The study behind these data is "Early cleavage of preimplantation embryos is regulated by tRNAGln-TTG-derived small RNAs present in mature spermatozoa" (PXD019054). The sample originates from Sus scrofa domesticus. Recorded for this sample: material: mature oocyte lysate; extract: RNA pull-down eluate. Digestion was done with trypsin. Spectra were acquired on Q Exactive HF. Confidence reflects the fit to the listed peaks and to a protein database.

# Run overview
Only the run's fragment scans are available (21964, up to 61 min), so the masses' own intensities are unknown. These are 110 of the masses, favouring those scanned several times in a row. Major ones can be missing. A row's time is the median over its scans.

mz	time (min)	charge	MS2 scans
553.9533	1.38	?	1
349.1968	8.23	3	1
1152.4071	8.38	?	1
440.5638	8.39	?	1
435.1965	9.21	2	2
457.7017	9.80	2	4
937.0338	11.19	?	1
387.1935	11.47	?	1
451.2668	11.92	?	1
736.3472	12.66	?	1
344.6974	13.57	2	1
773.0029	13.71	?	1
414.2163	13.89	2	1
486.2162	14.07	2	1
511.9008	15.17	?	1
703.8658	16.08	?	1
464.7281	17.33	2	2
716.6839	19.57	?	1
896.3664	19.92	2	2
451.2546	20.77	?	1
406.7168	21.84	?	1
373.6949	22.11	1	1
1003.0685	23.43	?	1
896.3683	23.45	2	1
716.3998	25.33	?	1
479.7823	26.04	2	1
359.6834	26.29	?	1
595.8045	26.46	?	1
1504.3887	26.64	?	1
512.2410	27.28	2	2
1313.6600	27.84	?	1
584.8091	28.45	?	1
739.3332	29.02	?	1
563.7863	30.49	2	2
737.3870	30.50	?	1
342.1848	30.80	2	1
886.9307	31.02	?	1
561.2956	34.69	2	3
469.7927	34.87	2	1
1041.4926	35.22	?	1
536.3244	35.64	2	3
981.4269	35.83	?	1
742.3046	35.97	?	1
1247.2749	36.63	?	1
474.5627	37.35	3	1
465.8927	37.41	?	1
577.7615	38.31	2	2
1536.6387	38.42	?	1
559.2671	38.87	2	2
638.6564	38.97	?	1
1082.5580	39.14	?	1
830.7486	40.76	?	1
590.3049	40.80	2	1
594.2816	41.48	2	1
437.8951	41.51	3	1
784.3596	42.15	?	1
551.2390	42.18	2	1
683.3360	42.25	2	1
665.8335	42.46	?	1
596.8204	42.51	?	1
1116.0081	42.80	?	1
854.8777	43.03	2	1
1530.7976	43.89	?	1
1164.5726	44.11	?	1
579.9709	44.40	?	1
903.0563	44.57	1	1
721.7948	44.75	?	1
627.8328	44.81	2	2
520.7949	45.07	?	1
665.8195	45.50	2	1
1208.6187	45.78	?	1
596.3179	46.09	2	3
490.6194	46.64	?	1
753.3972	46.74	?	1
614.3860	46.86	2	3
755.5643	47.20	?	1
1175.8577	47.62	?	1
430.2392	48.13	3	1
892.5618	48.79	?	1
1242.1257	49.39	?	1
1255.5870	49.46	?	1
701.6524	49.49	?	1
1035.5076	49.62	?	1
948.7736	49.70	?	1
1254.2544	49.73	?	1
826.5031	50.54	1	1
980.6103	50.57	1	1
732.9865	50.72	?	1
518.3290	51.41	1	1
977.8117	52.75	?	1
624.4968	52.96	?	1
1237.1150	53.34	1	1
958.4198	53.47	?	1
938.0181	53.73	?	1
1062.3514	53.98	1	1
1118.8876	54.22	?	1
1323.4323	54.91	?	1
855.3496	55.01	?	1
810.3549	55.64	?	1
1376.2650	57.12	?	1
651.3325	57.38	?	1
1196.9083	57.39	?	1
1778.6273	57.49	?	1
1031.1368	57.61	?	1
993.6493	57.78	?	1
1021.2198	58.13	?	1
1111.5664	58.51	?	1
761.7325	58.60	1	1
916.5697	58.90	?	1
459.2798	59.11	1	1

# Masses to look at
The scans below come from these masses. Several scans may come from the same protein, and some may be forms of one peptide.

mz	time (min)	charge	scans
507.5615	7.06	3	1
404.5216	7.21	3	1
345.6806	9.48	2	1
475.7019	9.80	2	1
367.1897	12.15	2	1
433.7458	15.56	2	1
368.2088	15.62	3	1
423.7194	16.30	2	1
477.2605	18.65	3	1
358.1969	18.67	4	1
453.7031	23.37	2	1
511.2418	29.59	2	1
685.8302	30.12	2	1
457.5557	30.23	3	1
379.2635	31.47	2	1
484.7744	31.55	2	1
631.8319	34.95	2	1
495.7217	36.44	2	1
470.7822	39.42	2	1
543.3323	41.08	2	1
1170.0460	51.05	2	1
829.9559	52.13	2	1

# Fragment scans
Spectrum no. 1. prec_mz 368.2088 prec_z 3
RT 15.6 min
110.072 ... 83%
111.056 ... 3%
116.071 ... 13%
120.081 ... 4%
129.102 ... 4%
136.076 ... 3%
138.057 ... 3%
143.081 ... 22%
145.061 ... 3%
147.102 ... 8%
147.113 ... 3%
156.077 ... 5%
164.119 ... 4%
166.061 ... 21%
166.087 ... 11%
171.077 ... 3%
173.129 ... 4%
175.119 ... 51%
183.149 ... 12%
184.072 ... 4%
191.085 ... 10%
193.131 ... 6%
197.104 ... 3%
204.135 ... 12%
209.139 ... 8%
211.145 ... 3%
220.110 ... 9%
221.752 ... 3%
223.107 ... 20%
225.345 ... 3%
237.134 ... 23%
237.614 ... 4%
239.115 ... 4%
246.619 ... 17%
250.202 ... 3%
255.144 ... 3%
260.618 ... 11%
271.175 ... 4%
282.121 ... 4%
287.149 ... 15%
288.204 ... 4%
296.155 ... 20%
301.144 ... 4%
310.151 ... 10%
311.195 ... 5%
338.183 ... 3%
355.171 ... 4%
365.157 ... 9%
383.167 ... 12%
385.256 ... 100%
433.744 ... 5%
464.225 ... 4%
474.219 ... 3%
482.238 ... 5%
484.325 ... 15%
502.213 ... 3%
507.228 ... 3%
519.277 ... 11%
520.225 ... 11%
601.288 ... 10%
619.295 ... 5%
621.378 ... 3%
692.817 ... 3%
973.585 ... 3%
Sequences that fit:
- VHTGSHVPLR (near certain, 99%)
Ions assigned:
110.07	imm. H
145.06	GS internal
175.12	y1
183.15	PL-CO internal
193.13	y3^2
209.14	a2
211.15	PL internal
237.13	b2
239.12	HT internal
271.18	y2-NH3
282.12	GSH internal
288.20	y2
301.14	b6-H2O^2
310.15	b6^2
311.20	y5^2
338.18	b3
383.17	HTGS internal
385.26	y3
433.74	y8^2
464.23	b5-H2O
482.24	b5
484.33	y4
601.29	b6-H2O
619.30	b6
621.38	y5

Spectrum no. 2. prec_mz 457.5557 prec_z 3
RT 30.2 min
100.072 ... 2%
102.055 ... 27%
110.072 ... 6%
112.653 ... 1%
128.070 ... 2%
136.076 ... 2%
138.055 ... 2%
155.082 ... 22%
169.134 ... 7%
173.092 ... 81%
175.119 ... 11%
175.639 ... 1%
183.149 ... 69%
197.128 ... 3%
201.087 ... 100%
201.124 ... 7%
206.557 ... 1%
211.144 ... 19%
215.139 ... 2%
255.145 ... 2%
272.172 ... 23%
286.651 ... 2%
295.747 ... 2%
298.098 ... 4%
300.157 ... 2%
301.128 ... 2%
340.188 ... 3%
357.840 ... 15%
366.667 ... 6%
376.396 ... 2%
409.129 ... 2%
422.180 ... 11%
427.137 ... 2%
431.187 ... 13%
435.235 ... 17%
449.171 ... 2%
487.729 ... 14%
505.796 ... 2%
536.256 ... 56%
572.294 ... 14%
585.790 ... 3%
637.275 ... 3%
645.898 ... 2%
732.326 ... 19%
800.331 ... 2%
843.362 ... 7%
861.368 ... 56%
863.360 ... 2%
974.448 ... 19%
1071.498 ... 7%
Sequences that fit:
- AEVPIEC(cam)HYPR (near certain, 99%)
Ions assigned:
102.06	imm. E
110.07	imm. H
136.08	imm. Y
169.13	VP-CO internal
173.09	a2
175.12	y1
183.15	PI-CO internal
197.13	VP internal
201.09	b2
211.14	PI internal
255.15	y2-NH3
272.17	y2
286.65	y4^2
298.10	C(cam)H internal
300.16	b3
301.13	HY internal
340.19	PIE internal
357.84	y8^3
366.67	y5^2
409.13	EC(cam)H-H2O internal
422.18	y6-H2O^2
427.14	EC(cam)H internal
431.19	y6^2
435.24	y3
487.73	y7^2
536.26	y8^2
572.29	y4
585.79	y9^2
637.28	PIEC(cam)H internal
732.33	y5
843.36	y6-H2O
861.37	y6
974.45	y7
1071.50	y8

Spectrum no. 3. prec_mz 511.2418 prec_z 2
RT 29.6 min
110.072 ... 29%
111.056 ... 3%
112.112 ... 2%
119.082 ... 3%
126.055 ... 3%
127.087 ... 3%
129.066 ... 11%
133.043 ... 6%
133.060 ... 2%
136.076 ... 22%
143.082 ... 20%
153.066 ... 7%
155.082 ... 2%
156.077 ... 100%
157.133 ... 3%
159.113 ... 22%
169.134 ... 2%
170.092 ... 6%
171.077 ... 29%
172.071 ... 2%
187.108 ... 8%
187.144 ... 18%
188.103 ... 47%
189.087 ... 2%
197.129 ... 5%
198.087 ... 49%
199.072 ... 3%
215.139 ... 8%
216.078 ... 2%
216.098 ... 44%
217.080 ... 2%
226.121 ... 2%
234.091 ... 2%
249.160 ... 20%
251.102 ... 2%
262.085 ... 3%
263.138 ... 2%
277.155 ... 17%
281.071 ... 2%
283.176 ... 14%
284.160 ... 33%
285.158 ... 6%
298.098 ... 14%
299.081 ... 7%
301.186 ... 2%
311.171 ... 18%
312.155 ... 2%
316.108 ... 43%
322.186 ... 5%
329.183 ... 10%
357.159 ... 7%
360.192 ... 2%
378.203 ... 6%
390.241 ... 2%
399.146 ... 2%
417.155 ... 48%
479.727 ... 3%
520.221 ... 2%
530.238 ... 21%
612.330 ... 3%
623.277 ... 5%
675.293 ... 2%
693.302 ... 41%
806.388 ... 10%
Sequences that fit:
- NTIYITC(cam)H (near certain, 99%)
Ions assigned:
110.07	imm. H
133.04	imm. C(cam)
136.08	imm. Y
156.08	y1
187.14	TI-CO internal
188.10	a2
197.13	TI-H2O internal
198.09	b2-H2O
199.07	b2-NH3
215.14	TI internal
216.10	b2
234.09	TC(cam)-CO internal
249.16	IY-CO internal
262.09	TC(cam) internal
277.16	IY internal
298.10	y2-H2O
301.19	a3
311.17	b3-H2O
312.16	b3-NH3
316.11	y2
329.18	b3
360.19	TIY-H2O internal
378.20	TIY internal
390.24	IYI internal
399.15	y3-H2O
417.16	y3
530.24	y4
675.29	y5-H2O
693.30	y5
806.39	y6

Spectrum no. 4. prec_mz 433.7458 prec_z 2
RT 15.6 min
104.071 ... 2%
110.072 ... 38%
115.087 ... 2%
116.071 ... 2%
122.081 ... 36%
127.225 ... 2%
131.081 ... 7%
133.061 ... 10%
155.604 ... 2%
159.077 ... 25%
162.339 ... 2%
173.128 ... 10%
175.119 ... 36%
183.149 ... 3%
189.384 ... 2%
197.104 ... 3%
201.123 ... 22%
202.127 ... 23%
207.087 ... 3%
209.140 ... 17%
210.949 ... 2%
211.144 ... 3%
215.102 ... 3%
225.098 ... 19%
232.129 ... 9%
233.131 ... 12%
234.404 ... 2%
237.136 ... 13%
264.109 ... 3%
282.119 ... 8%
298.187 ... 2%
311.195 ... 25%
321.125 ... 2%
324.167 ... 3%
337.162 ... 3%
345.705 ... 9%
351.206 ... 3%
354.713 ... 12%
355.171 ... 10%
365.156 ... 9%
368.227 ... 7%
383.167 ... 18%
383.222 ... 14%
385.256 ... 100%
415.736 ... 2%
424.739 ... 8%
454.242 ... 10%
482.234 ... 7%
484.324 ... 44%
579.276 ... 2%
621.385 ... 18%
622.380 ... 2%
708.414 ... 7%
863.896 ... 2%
Compared with scan 1, the neutral mass is about 236.13 Da lighter. The peaks in common include that scan's y1, y3, y4, y5 and y5^2. Shifted by that mass: scan 1's b6 to 383.17 (b4 here).
Sequences that fit:
- TGSHVPLR (near certain, 99%)
Ions assigned:
110.07	imm. H
131.08	a2
159.08	b2
175.12	y1
183.15	PL-CO internal
197.10	SH-CO internal
207.09	SH-H2O internal
209.14	HV-CO internal
211.14	PL internal
225.10	SH internal
237.14	HV internal
264.11	GSH-H2O internal
282.12	GSH internal
311.20	y5^2
324.17	SHV internal
345.71	y6-H2O^2
354.71	y6^2
355.17	a4
365.16	b4-H2O
368.23	y3-NH3
383.17	b4
383.22	y7^2
385.26	y3
424.74	prec-H2O^2
454.24	a5
482.23	b5
484.32	y4
621.39	y5
708.41	y6

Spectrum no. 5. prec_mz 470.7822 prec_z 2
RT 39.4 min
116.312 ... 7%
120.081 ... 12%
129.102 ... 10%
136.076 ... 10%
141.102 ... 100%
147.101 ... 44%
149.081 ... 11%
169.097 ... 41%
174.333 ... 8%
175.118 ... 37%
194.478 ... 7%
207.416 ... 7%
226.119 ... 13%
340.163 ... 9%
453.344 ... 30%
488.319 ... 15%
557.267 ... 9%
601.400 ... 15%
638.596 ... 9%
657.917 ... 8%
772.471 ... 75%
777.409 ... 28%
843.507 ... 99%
Sequences that fit:
- PAGNLSILR (near certain, 99%)
Ions assigned:
141.10	a2
169.10	b2
175.12	y1
226.12	b3
340.16	b4
488.32	y4
601.40	y5
772.47	y7
843.51	y8

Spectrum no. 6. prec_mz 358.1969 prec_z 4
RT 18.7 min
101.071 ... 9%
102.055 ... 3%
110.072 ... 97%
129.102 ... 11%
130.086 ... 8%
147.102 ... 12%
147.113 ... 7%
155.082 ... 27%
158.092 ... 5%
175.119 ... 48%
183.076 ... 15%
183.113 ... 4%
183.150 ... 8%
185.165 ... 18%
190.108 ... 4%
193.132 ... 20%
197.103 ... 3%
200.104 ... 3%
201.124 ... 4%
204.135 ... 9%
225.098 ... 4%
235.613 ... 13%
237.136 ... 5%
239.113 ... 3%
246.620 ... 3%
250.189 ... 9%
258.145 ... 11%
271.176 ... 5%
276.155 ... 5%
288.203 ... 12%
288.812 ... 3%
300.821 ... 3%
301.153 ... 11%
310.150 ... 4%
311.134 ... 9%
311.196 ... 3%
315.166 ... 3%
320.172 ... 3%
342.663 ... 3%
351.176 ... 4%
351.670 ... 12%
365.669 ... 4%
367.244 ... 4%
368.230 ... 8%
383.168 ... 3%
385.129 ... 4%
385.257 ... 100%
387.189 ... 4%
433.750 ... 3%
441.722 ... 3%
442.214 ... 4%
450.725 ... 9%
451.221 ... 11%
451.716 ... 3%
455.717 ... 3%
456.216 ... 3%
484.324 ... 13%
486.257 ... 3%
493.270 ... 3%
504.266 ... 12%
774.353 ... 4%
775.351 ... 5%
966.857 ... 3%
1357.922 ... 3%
Compared with scan 1, the neutral mass is about 327.15 Da heavier. Recurring here: that scan's y1, y2, y3, y3^2, y4, y5^2 and y8^2.
Sequences that fit:
- QAQVHTGSHVPLR (near certain, 99%)
Ions assigned:
101.07	a1
110.07	imm. H
158.09	y1-NH3
175.12	y1
183.08	b2-NH3
193.13	y3^2
197.10	SH-CO internal
200.10	b2
225.10	SH internal
237.14	VH internal
239.11	HT internal
271.18	y2-NH3
288.20	y2
310.15	b3-H2O
311.13	b3-NH3
311.20	y5^2
367.24	y3-H2O
368.23	y3-NH3
383.17	HTGS internal
385.26	y3
433.75	y8^2
484.32	y4
493.27	y9-H2O^2

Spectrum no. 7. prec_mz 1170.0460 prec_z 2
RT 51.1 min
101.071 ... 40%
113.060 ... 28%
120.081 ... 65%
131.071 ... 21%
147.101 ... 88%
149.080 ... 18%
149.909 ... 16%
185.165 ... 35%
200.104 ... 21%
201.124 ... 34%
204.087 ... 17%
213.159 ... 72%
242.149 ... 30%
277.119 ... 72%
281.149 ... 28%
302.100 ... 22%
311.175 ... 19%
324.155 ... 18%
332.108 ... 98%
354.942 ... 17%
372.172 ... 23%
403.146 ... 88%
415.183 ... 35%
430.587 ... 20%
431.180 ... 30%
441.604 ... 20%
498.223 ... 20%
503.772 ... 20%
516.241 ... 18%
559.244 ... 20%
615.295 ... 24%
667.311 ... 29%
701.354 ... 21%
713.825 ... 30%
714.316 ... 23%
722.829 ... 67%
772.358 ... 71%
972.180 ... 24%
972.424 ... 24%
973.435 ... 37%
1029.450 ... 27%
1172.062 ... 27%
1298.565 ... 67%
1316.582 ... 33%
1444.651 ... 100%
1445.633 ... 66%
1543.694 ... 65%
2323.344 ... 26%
Sequences that fit:
- FEVGLHEC(cam)GSSLQVTDDALVY (very likely, 90%)
Ions assigned:
101.07	imm. Q
120.08	imm. F
277.12	b2
281.15	y2
302.10	DDA internal
332.11	TDD internal
403.15	TDDA internal
415.18	DDAL internal
431.18	VTDD internal
713.83	b13-H2O^2
714.32	b13-NH3^2
722.83	b13^2
772.36	b14^2
972.42	b8
973.44	b18^2
1029.45	b9
1298.57	b12-H2O
1316.58	b12
1444.65	b13
1543.69	b14

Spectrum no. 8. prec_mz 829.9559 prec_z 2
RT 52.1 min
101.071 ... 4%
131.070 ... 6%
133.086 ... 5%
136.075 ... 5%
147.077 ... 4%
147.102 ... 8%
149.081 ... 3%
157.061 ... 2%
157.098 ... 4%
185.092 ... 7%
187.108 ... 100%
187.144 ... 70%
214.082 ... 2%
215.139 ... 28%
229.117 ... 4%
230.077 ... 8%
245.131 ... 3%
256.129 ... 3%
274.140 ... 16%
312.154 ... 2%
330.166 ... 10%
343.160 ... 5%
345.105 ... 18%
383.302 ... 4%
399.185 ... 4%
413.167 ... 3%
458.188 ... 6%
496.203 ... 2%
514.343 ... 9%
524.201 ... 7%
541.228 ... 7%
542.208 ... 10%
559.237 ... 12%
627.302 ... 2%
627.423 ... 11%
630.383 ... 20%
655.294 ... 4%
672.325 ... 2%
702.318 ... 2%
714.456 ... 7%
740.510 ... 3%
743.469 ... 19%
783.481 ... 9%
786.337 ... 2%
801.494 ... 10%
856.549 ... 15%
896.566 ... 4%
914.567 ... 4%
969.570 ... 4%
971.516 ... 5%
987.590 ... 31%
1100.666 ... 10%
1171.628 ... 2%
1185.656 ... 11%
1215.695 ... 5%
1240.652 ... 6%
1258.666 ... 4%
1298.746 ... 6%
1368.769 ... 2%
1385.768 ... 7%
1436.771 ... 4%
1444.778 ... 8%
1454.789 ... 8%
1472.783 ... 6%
Sequences that fit: unidentified

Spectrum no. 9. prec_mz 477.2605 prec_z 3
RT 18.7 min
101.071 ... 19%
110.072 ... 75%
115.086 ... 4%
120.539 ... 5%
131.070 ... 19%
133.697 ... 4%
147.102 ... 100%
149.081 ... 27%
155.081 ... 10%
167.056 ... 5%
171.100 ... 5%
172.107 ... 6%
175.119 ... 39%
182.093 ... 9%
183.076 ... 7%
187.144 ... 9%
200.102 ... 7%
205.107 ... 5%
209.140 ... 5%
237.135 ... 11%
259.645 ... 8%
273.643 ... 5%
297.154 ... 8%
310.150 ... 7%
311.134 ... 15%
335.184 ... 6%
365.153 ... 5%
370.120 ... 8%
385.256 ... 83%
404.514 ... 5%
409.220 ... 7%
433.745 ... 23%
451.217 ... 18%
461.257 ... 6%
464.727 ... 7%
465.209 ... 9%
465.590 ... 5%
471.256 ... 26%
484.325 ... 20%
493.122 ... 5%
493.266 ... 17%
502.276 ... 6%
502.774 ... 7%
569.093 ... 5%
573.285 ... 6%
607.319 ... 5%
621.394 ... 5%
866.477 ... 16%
Same neutral mass as scan 6, at another charge and at about the same time. Shared peaks include scan 6's b2, y1, y3, y4 and y8^2.
Sequences that fit:
- QAQVHTGSHVPLR (near certain, 99%)
Ions assigned:
101.07	a1
110.07	imm. H
172.11	a2
175.12	y1
182.09	b2-H2O
183.08	b2-NH3
200.10	b2
209.14	VH-CO internal
237.14	VH internal
273.64	b5-H2O^2
310.15	b3-H2O
311.13	b3-NH3
385.26	y3
409.22	b4-H2O
433.75	y8^2
464.73	b9-H2O^2
465.21	b9-NH3^2
471.26	prec-H2O^3
484.33	y4
493.27	y9-H2O^2
502.28	y9^2
502.77	y9^2 iso1
607.32	y11-NH3^2
866.48	y8

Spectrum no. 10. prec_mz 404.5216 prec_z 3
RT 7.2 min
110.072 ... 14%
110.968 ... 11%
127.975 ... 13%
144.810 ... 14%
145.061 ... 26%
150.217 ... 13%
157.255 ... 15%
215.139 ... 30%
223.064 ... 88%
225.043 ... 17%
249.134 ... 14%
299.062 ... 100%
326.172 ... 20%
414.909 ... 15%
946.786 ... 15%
Sequences that fit:
- GSGSGQSPGHGQR (toss-up, 60%)
Ions assigned:
110.07	imm. H
145.06	b2
249.13	y4^2
326.17	y6^2

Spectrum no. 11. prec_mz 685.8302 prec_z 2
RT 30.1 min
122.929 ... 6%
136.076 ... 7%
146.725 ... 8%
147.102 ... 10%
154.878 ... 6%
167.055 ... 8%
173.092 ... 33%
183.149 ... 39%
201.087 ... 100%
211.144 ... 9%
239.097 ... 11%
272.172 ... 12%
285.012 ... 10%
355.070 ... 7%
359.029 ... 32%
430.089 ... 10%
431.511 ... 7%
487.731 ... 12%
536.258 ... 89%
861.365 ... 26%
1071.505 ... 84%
Same neutral mass as scan 2, at another charge and at about the same time. Shared peaks include that scan's b2, y2, y6, y7^2, y8 and y8^2.
Sequences that fit:
- AEVPIEC(cam)HYPR (near certain, 99%)
Ions assigned:
136.08	imm. Y
173.09	a2
183.15	PI-CO internal
201.09	b2
211.14	PI internal
272.17	y2
487.73	y7^2
536.26	y8^2
861.37	y6
1071.51	y8

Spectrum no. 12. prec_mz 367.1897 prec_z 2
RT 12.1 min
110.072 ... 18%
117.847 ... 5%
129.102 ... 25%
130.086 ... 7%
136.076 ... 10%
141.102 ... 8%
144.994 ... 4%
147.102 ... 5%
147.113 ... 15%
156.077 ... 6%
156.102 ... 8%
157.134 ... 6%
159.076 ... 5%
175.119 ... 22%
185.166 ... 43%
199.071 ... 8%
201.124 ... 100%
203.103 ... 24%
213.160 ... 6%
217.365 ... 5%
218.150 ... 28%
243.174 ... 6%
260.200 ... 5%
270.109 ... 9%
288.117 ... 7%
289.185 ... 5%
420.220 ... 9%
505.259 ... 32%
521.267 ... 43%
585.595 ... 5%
Sequences that fit:
- SLDEAAK (very likely, 95%)
Ions assigned:
129.10	y1-H2O
130.09	y1-NH3
147.11	y1
201.12	b2
218.15	y2
289.19	y3

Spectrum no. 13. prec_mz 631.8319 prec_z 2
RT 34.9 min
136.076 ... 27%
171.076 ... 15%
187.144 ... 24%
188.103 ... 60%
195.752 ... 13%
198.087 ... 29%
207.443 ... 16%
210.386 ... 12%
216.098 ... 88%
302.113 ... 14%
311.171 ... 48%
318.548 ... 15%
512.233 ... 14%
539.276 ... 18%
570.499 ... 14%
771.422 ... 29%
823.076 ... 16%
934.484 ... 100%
Compared with scan 3, this peptide measures about 241.18 Da heavier. The peaks in common include scan 3's b2. Moved by the same mass: scan 3's y4 to 771.42 (y6 here), y5 to 934.48 (y7 here).
Sequences that fit:
- NTIYITC(cam)HLK (very likely, 90%)
Ions assigned:
136.08	imm. Y
188.10	a2
198.09	b2-H2O
216.10	b2
311.17	b3-H2O
539.28	y4-H2O
771.42	y6
934.48	y7

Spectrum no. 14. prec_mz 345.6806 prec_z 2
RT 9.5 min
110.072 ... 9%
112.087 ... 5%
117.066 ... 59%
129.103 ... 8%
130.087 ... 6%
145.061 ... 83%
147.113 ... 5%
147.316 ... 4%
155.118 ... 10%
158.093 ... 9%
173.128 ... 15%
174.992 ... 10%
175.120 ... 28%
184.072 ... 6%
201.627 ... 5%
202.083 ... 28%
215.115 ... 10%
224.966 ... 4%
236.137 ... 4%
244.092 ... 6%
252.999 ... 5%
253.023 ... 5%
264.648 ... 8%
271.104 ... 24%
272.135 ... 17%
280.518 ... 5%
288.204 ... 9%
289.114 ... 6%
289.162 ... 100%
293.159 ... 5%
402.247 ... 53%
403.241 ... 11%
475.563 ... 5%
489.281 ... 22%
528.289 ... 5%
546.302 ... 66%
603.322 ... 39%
Sequences that fit:
- SGGSIGGR (near certain, 99%)
Ions assigned:
112.09	imm. R-NH3
117.07	a2
145.06	b2
158.09	y1-NH3
175.12	y1
184.07	b3-H2O
201.63	y4^2
202.08	b3
215.12	y2-NH3
236.14	y5-H2O^2
264.65	y6-H2O^2
271.10	b4-H2O
272.14	y3-NH3
289.11	b4
289.16	y3
293.16	y7-H2O^2
402.25	y4
489.28	y5
528.29	y6-H2O
546.30	y6
603.32	y7

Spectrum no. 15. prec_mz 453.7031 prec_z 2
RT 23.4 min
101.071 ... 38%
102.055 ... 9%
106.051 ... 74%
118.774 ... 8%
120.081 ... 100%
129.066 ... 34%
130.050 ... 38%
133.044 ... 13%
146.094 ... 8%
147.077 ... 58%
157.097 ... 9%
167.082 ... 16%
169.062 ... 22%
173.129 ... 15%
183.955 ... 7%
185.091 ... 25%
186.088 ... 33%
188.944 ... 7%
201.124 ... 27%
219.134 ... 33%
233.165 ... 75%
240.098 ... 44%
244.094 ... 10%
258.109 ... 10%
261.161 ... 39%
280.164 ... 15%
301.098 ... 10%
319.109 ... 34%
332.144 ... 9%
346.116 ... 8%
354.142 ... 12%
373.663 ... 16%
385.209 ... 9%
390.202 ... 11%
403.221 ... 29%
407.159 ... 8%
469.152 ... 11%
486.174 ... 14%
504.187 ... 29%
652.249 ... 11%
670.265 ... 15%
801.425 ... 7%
Sequences that fit:
- GQC(cam)GTPSLS (near certain, 99%)
Ions assigned:
101.07	imm. Q
106.05	y1
133.04	imm. C(cam)
169.06	b2-NH3
186.09	b2
201.12	y2-H2O
219.13	y2
301.10	C(cam)GT-H2O internal
319.11	C(cam)GT internal
346.12	b3
385.21	y4-H2O
403.22	y4
486.17	b5-H2O
504.19	b5
670.27	b7-H2O

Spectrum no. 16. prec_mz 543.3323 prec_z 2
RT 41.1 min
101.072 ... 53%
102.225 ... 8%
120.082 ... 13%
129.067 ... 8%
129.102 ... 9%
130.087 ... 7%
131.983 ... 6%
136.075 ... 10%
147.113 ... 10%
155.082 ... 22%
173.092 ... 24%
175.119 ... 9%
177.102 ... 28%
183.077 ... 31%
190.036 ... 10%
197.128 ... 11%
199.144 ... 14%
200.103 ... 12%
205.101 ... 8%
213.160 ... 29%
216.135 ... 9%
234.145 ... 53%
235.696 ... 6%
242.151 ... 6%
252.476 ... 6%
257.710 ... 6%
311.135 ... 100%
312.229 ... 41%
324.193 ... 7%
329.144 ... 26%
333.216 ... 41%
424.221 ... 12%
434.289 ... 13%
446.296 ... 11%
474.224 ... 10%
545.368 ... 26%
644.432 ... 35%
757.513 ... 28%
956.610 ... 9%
Sequences that fit:
- EAQLVVIVSK (near certain, 99%)
Ions assigned:
101.07	imm. Q
129.10	y1-H2O
130.09	y1-NH3
147.11	y1
173.09	a2
183.08	b2-H2O
199.14	VV internal
200.10	AQ internal
213.16	LV internal
216.14	y2-H2O
234.15	y2
242.15	QL internal
311.14	b3-H2O
312.23	LVV internal
329.14	b3
333.22	y3
424.22	b4-H2O
434.29	y8-H2O^2
446.30	y4
545.37	y5
644.43	y6
757.51	y7
956.61	y9

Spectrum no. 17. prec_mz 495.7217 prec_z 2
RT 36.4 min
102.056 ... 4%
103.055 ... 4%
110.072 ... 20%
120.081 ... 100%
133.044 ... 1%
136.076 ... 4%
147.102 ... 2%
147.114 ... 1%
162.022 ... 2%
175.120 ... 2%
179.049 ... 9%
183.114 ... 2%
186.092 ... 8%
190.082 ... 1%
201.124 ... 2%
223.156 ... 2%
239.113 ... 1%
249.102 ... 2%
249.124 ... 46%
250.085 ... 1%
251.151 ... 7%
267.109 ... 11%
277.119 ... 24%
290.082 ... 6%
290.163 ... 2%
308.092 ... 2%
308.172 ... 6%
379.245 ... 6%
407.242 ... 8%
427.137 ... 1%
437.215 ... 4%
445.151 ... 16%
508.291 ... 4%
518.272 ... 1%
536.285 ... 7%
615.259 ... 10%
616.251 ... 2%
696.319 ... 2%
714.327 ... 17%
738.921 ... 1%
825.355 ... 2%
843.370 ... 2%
Sequences that fit:
- FEVGLHEC(cam) (near certain, 99%)
Ions assigned:
102.06	imm. E
110.07	imm. H
120.08	imm. F
133.04	imm. C(cam)
179.05	y1
223.16	LH-CO internal
239.11	HE-CO internal
249.12	a2
251.15	LH internal
267.11	HE internal
277.12	b2
290.08	y2-H2O
308.09	y2
308.17	GLH internal
407.24	VGLH internal
427.14	y3-H2O
437.22	GLHE internal
445.15	y3
615.26	y5
696.32	y6-H2O
714.33	y6
825.36	y7-H2O
843.37	y7

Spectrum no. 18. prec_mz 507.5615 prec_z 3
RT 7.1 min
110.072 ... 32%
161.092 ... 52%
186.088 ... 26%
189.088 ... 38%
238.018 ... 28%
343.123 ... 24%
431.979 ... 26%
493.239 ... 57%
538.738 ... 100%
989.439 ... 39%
Sequences that fit:
- TSGQASSSGQHGSSSR (very likely, 90%)
Ions assigned:
110.07	imm. H
161.09	a2
186.09	GQ internal
189.09	b2
493.24	y5
538.74	y11^2
989.44	y10

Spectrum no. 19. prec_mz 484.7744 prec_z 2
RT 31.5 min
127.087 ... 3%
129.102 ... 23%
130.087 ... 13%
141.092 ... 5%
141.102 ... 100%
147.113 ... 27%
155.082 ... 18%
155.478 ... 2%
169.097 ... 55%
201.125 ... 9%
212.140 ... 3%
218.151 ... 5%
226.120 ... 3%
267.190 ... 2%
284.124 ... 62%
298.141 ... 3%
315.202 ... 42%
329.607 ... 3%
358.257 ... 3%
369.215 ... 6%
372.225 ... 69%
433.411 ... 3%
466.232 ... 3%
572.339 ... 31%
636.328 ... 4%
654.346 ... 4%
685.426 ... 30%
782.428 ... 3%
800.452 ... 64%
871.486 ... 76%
Sequences that fit:
- PADLSLGPAK (near certain, 99%)
Ions assigned:
127.09	GP-CO internal
129.10	y1-H2O
130.09	y1-NH3
141.10	a2
147.11	y1
155.08	GP internal
169.10	b2
201.13	y2-NH3
218.15	y2
226.12	GPA internal
284.12	b3
315.20	y3
372.23	y4
466.23	b5-H2O
572.34	y6
654.35	b7
685.43	y7
800.45	y8
871.49	y9

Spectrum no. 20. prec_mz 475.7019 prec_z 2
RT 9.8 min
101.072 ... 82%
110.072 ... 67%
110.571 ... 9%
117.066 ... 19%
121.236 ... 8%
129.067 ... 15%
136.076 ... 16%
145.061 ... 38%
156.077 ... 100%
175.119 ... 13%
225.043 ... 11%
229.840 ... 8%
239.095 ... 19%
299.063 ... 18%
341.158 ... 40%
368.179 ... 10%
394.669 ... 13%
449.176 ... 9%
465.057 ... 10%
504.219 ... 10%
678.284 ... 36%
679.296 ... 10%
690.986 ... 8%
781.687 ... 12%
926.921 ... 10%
Sequences that fit:
- SGQSSYGQH (near certain, 99%)
Ions assigned:
101.07	imm. Q
110.07	imm. H
117.07	a2
136.08	imm. Y
145.06	b2
156.08	y1
341.16	y3
394.67	y7-H2O^2
504.22	y4
678.28	y6

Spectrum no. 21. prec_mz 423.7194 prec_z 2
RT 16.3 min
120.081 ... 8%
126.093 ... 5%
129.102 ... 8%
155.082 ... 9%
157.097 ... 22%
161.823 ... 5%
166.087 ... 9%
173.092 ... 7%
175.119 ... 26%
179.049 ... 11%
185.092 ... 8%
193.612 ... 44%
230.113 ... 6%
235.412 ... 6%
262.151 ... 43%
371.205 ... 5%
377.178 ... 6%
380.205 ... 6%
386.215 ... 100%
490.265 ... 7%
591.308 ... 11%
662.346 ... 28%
Sequences that fit:
- PGTESISR (near certain, 98%)
Ions assigned:
155.08	b2
175.12	y1
262.15	y2
591.31	y5

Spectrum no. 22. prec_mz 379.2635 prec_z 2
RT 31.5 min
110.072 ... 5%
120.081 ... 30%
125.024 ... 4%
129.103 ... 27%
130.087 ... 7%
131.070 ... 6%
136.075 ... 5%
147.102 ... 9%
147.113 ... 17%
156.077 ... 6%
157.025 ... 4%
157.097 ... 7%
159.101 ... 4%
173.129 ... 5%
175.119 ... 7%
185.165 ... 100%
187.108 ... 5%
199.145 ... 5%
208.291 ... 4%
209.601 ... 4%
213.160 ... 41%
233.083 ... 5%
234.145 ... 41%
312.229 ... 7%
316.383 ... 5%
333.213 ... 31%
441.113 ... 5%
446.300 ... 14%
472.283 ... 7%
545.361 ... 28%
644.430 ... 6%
Against scan 16, this peptide measures about 328.14 Da lighter. The peaks in common include scan 16's y1, y2, y3, y4, y5 and y6.
Sequences that fit:
- LVVIVSK (near certain, 99%)
Ions assigned:
129.10	y1-H2O
130.09	y1-NH3
147.11	y1
185.17	a2
187.11	VS internal
199.15	VV internal
213.16	b2
234.15	y2
312.23	b3
333.21	y3
446.30	y4
545.36	y5
644.43	y6

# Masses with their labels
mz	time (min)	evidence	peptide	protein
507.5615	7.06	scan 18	TSGQASSSGQHGSSSR	-
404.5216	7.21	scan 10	GSGSGQSPGHGQR (uncertain)	-
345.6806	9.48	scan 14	SGGSIGGR	-
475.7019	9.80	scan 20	SGQSSYGQH	-
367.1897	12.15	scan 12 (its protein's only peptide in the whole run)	SLDEAAK	Desmoplakin (A0A480EUM4) (rests on one peptide)
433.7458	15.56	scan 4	TGSHVPLR	ZP3
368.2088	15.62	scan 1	VHTGSHVPLR	ZP3
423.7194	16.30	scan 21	PGTESISR	-
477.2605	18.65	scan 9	QAQVHTGSHVPLR	ZP3
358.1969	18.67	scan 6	QAQVHTGSHVPLR	ZP3
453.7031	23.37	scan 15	GQC(cam)GTPSLS	ZP3
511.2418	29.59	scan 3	NTIYITC(cam)H	ZP3
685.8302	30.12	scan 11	AEVPIEC(cam)HYPR	ZP3
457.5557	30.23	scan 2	AEVPIEC(cam)HYPR	ZP3
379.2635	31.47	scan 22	LVVIVSK	ZP3
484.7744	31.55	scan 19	PADLSLGPAK	ZP3
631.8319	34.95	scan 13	NTIYITC(cam)HLK	ZP3
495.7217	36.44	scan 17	FEVGLHEC(cam)	ZP3
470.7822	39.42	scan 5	PAGNLSILR	ZP3
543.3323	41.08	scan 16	EAQLVVIVSK	ZP3
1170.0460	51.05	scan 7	FEVGLHEC(cam)GSSLQVTDDALVY	ZP3
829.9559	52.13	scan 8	unknown	-

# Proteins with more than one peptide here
- Scans 1, 2, 3, 4, 5, 6, 7, 9, 11, 13, 15, 16, 17, 19 and 22: 13 peptides of Zona pellucida sperm-binding protein 3 (ZP3, P42098). These scans cover residues 47-56, 67-76, 91-111, 121-129, 133-143, 198-210, 275-284 and 324-332 of its 421 residues.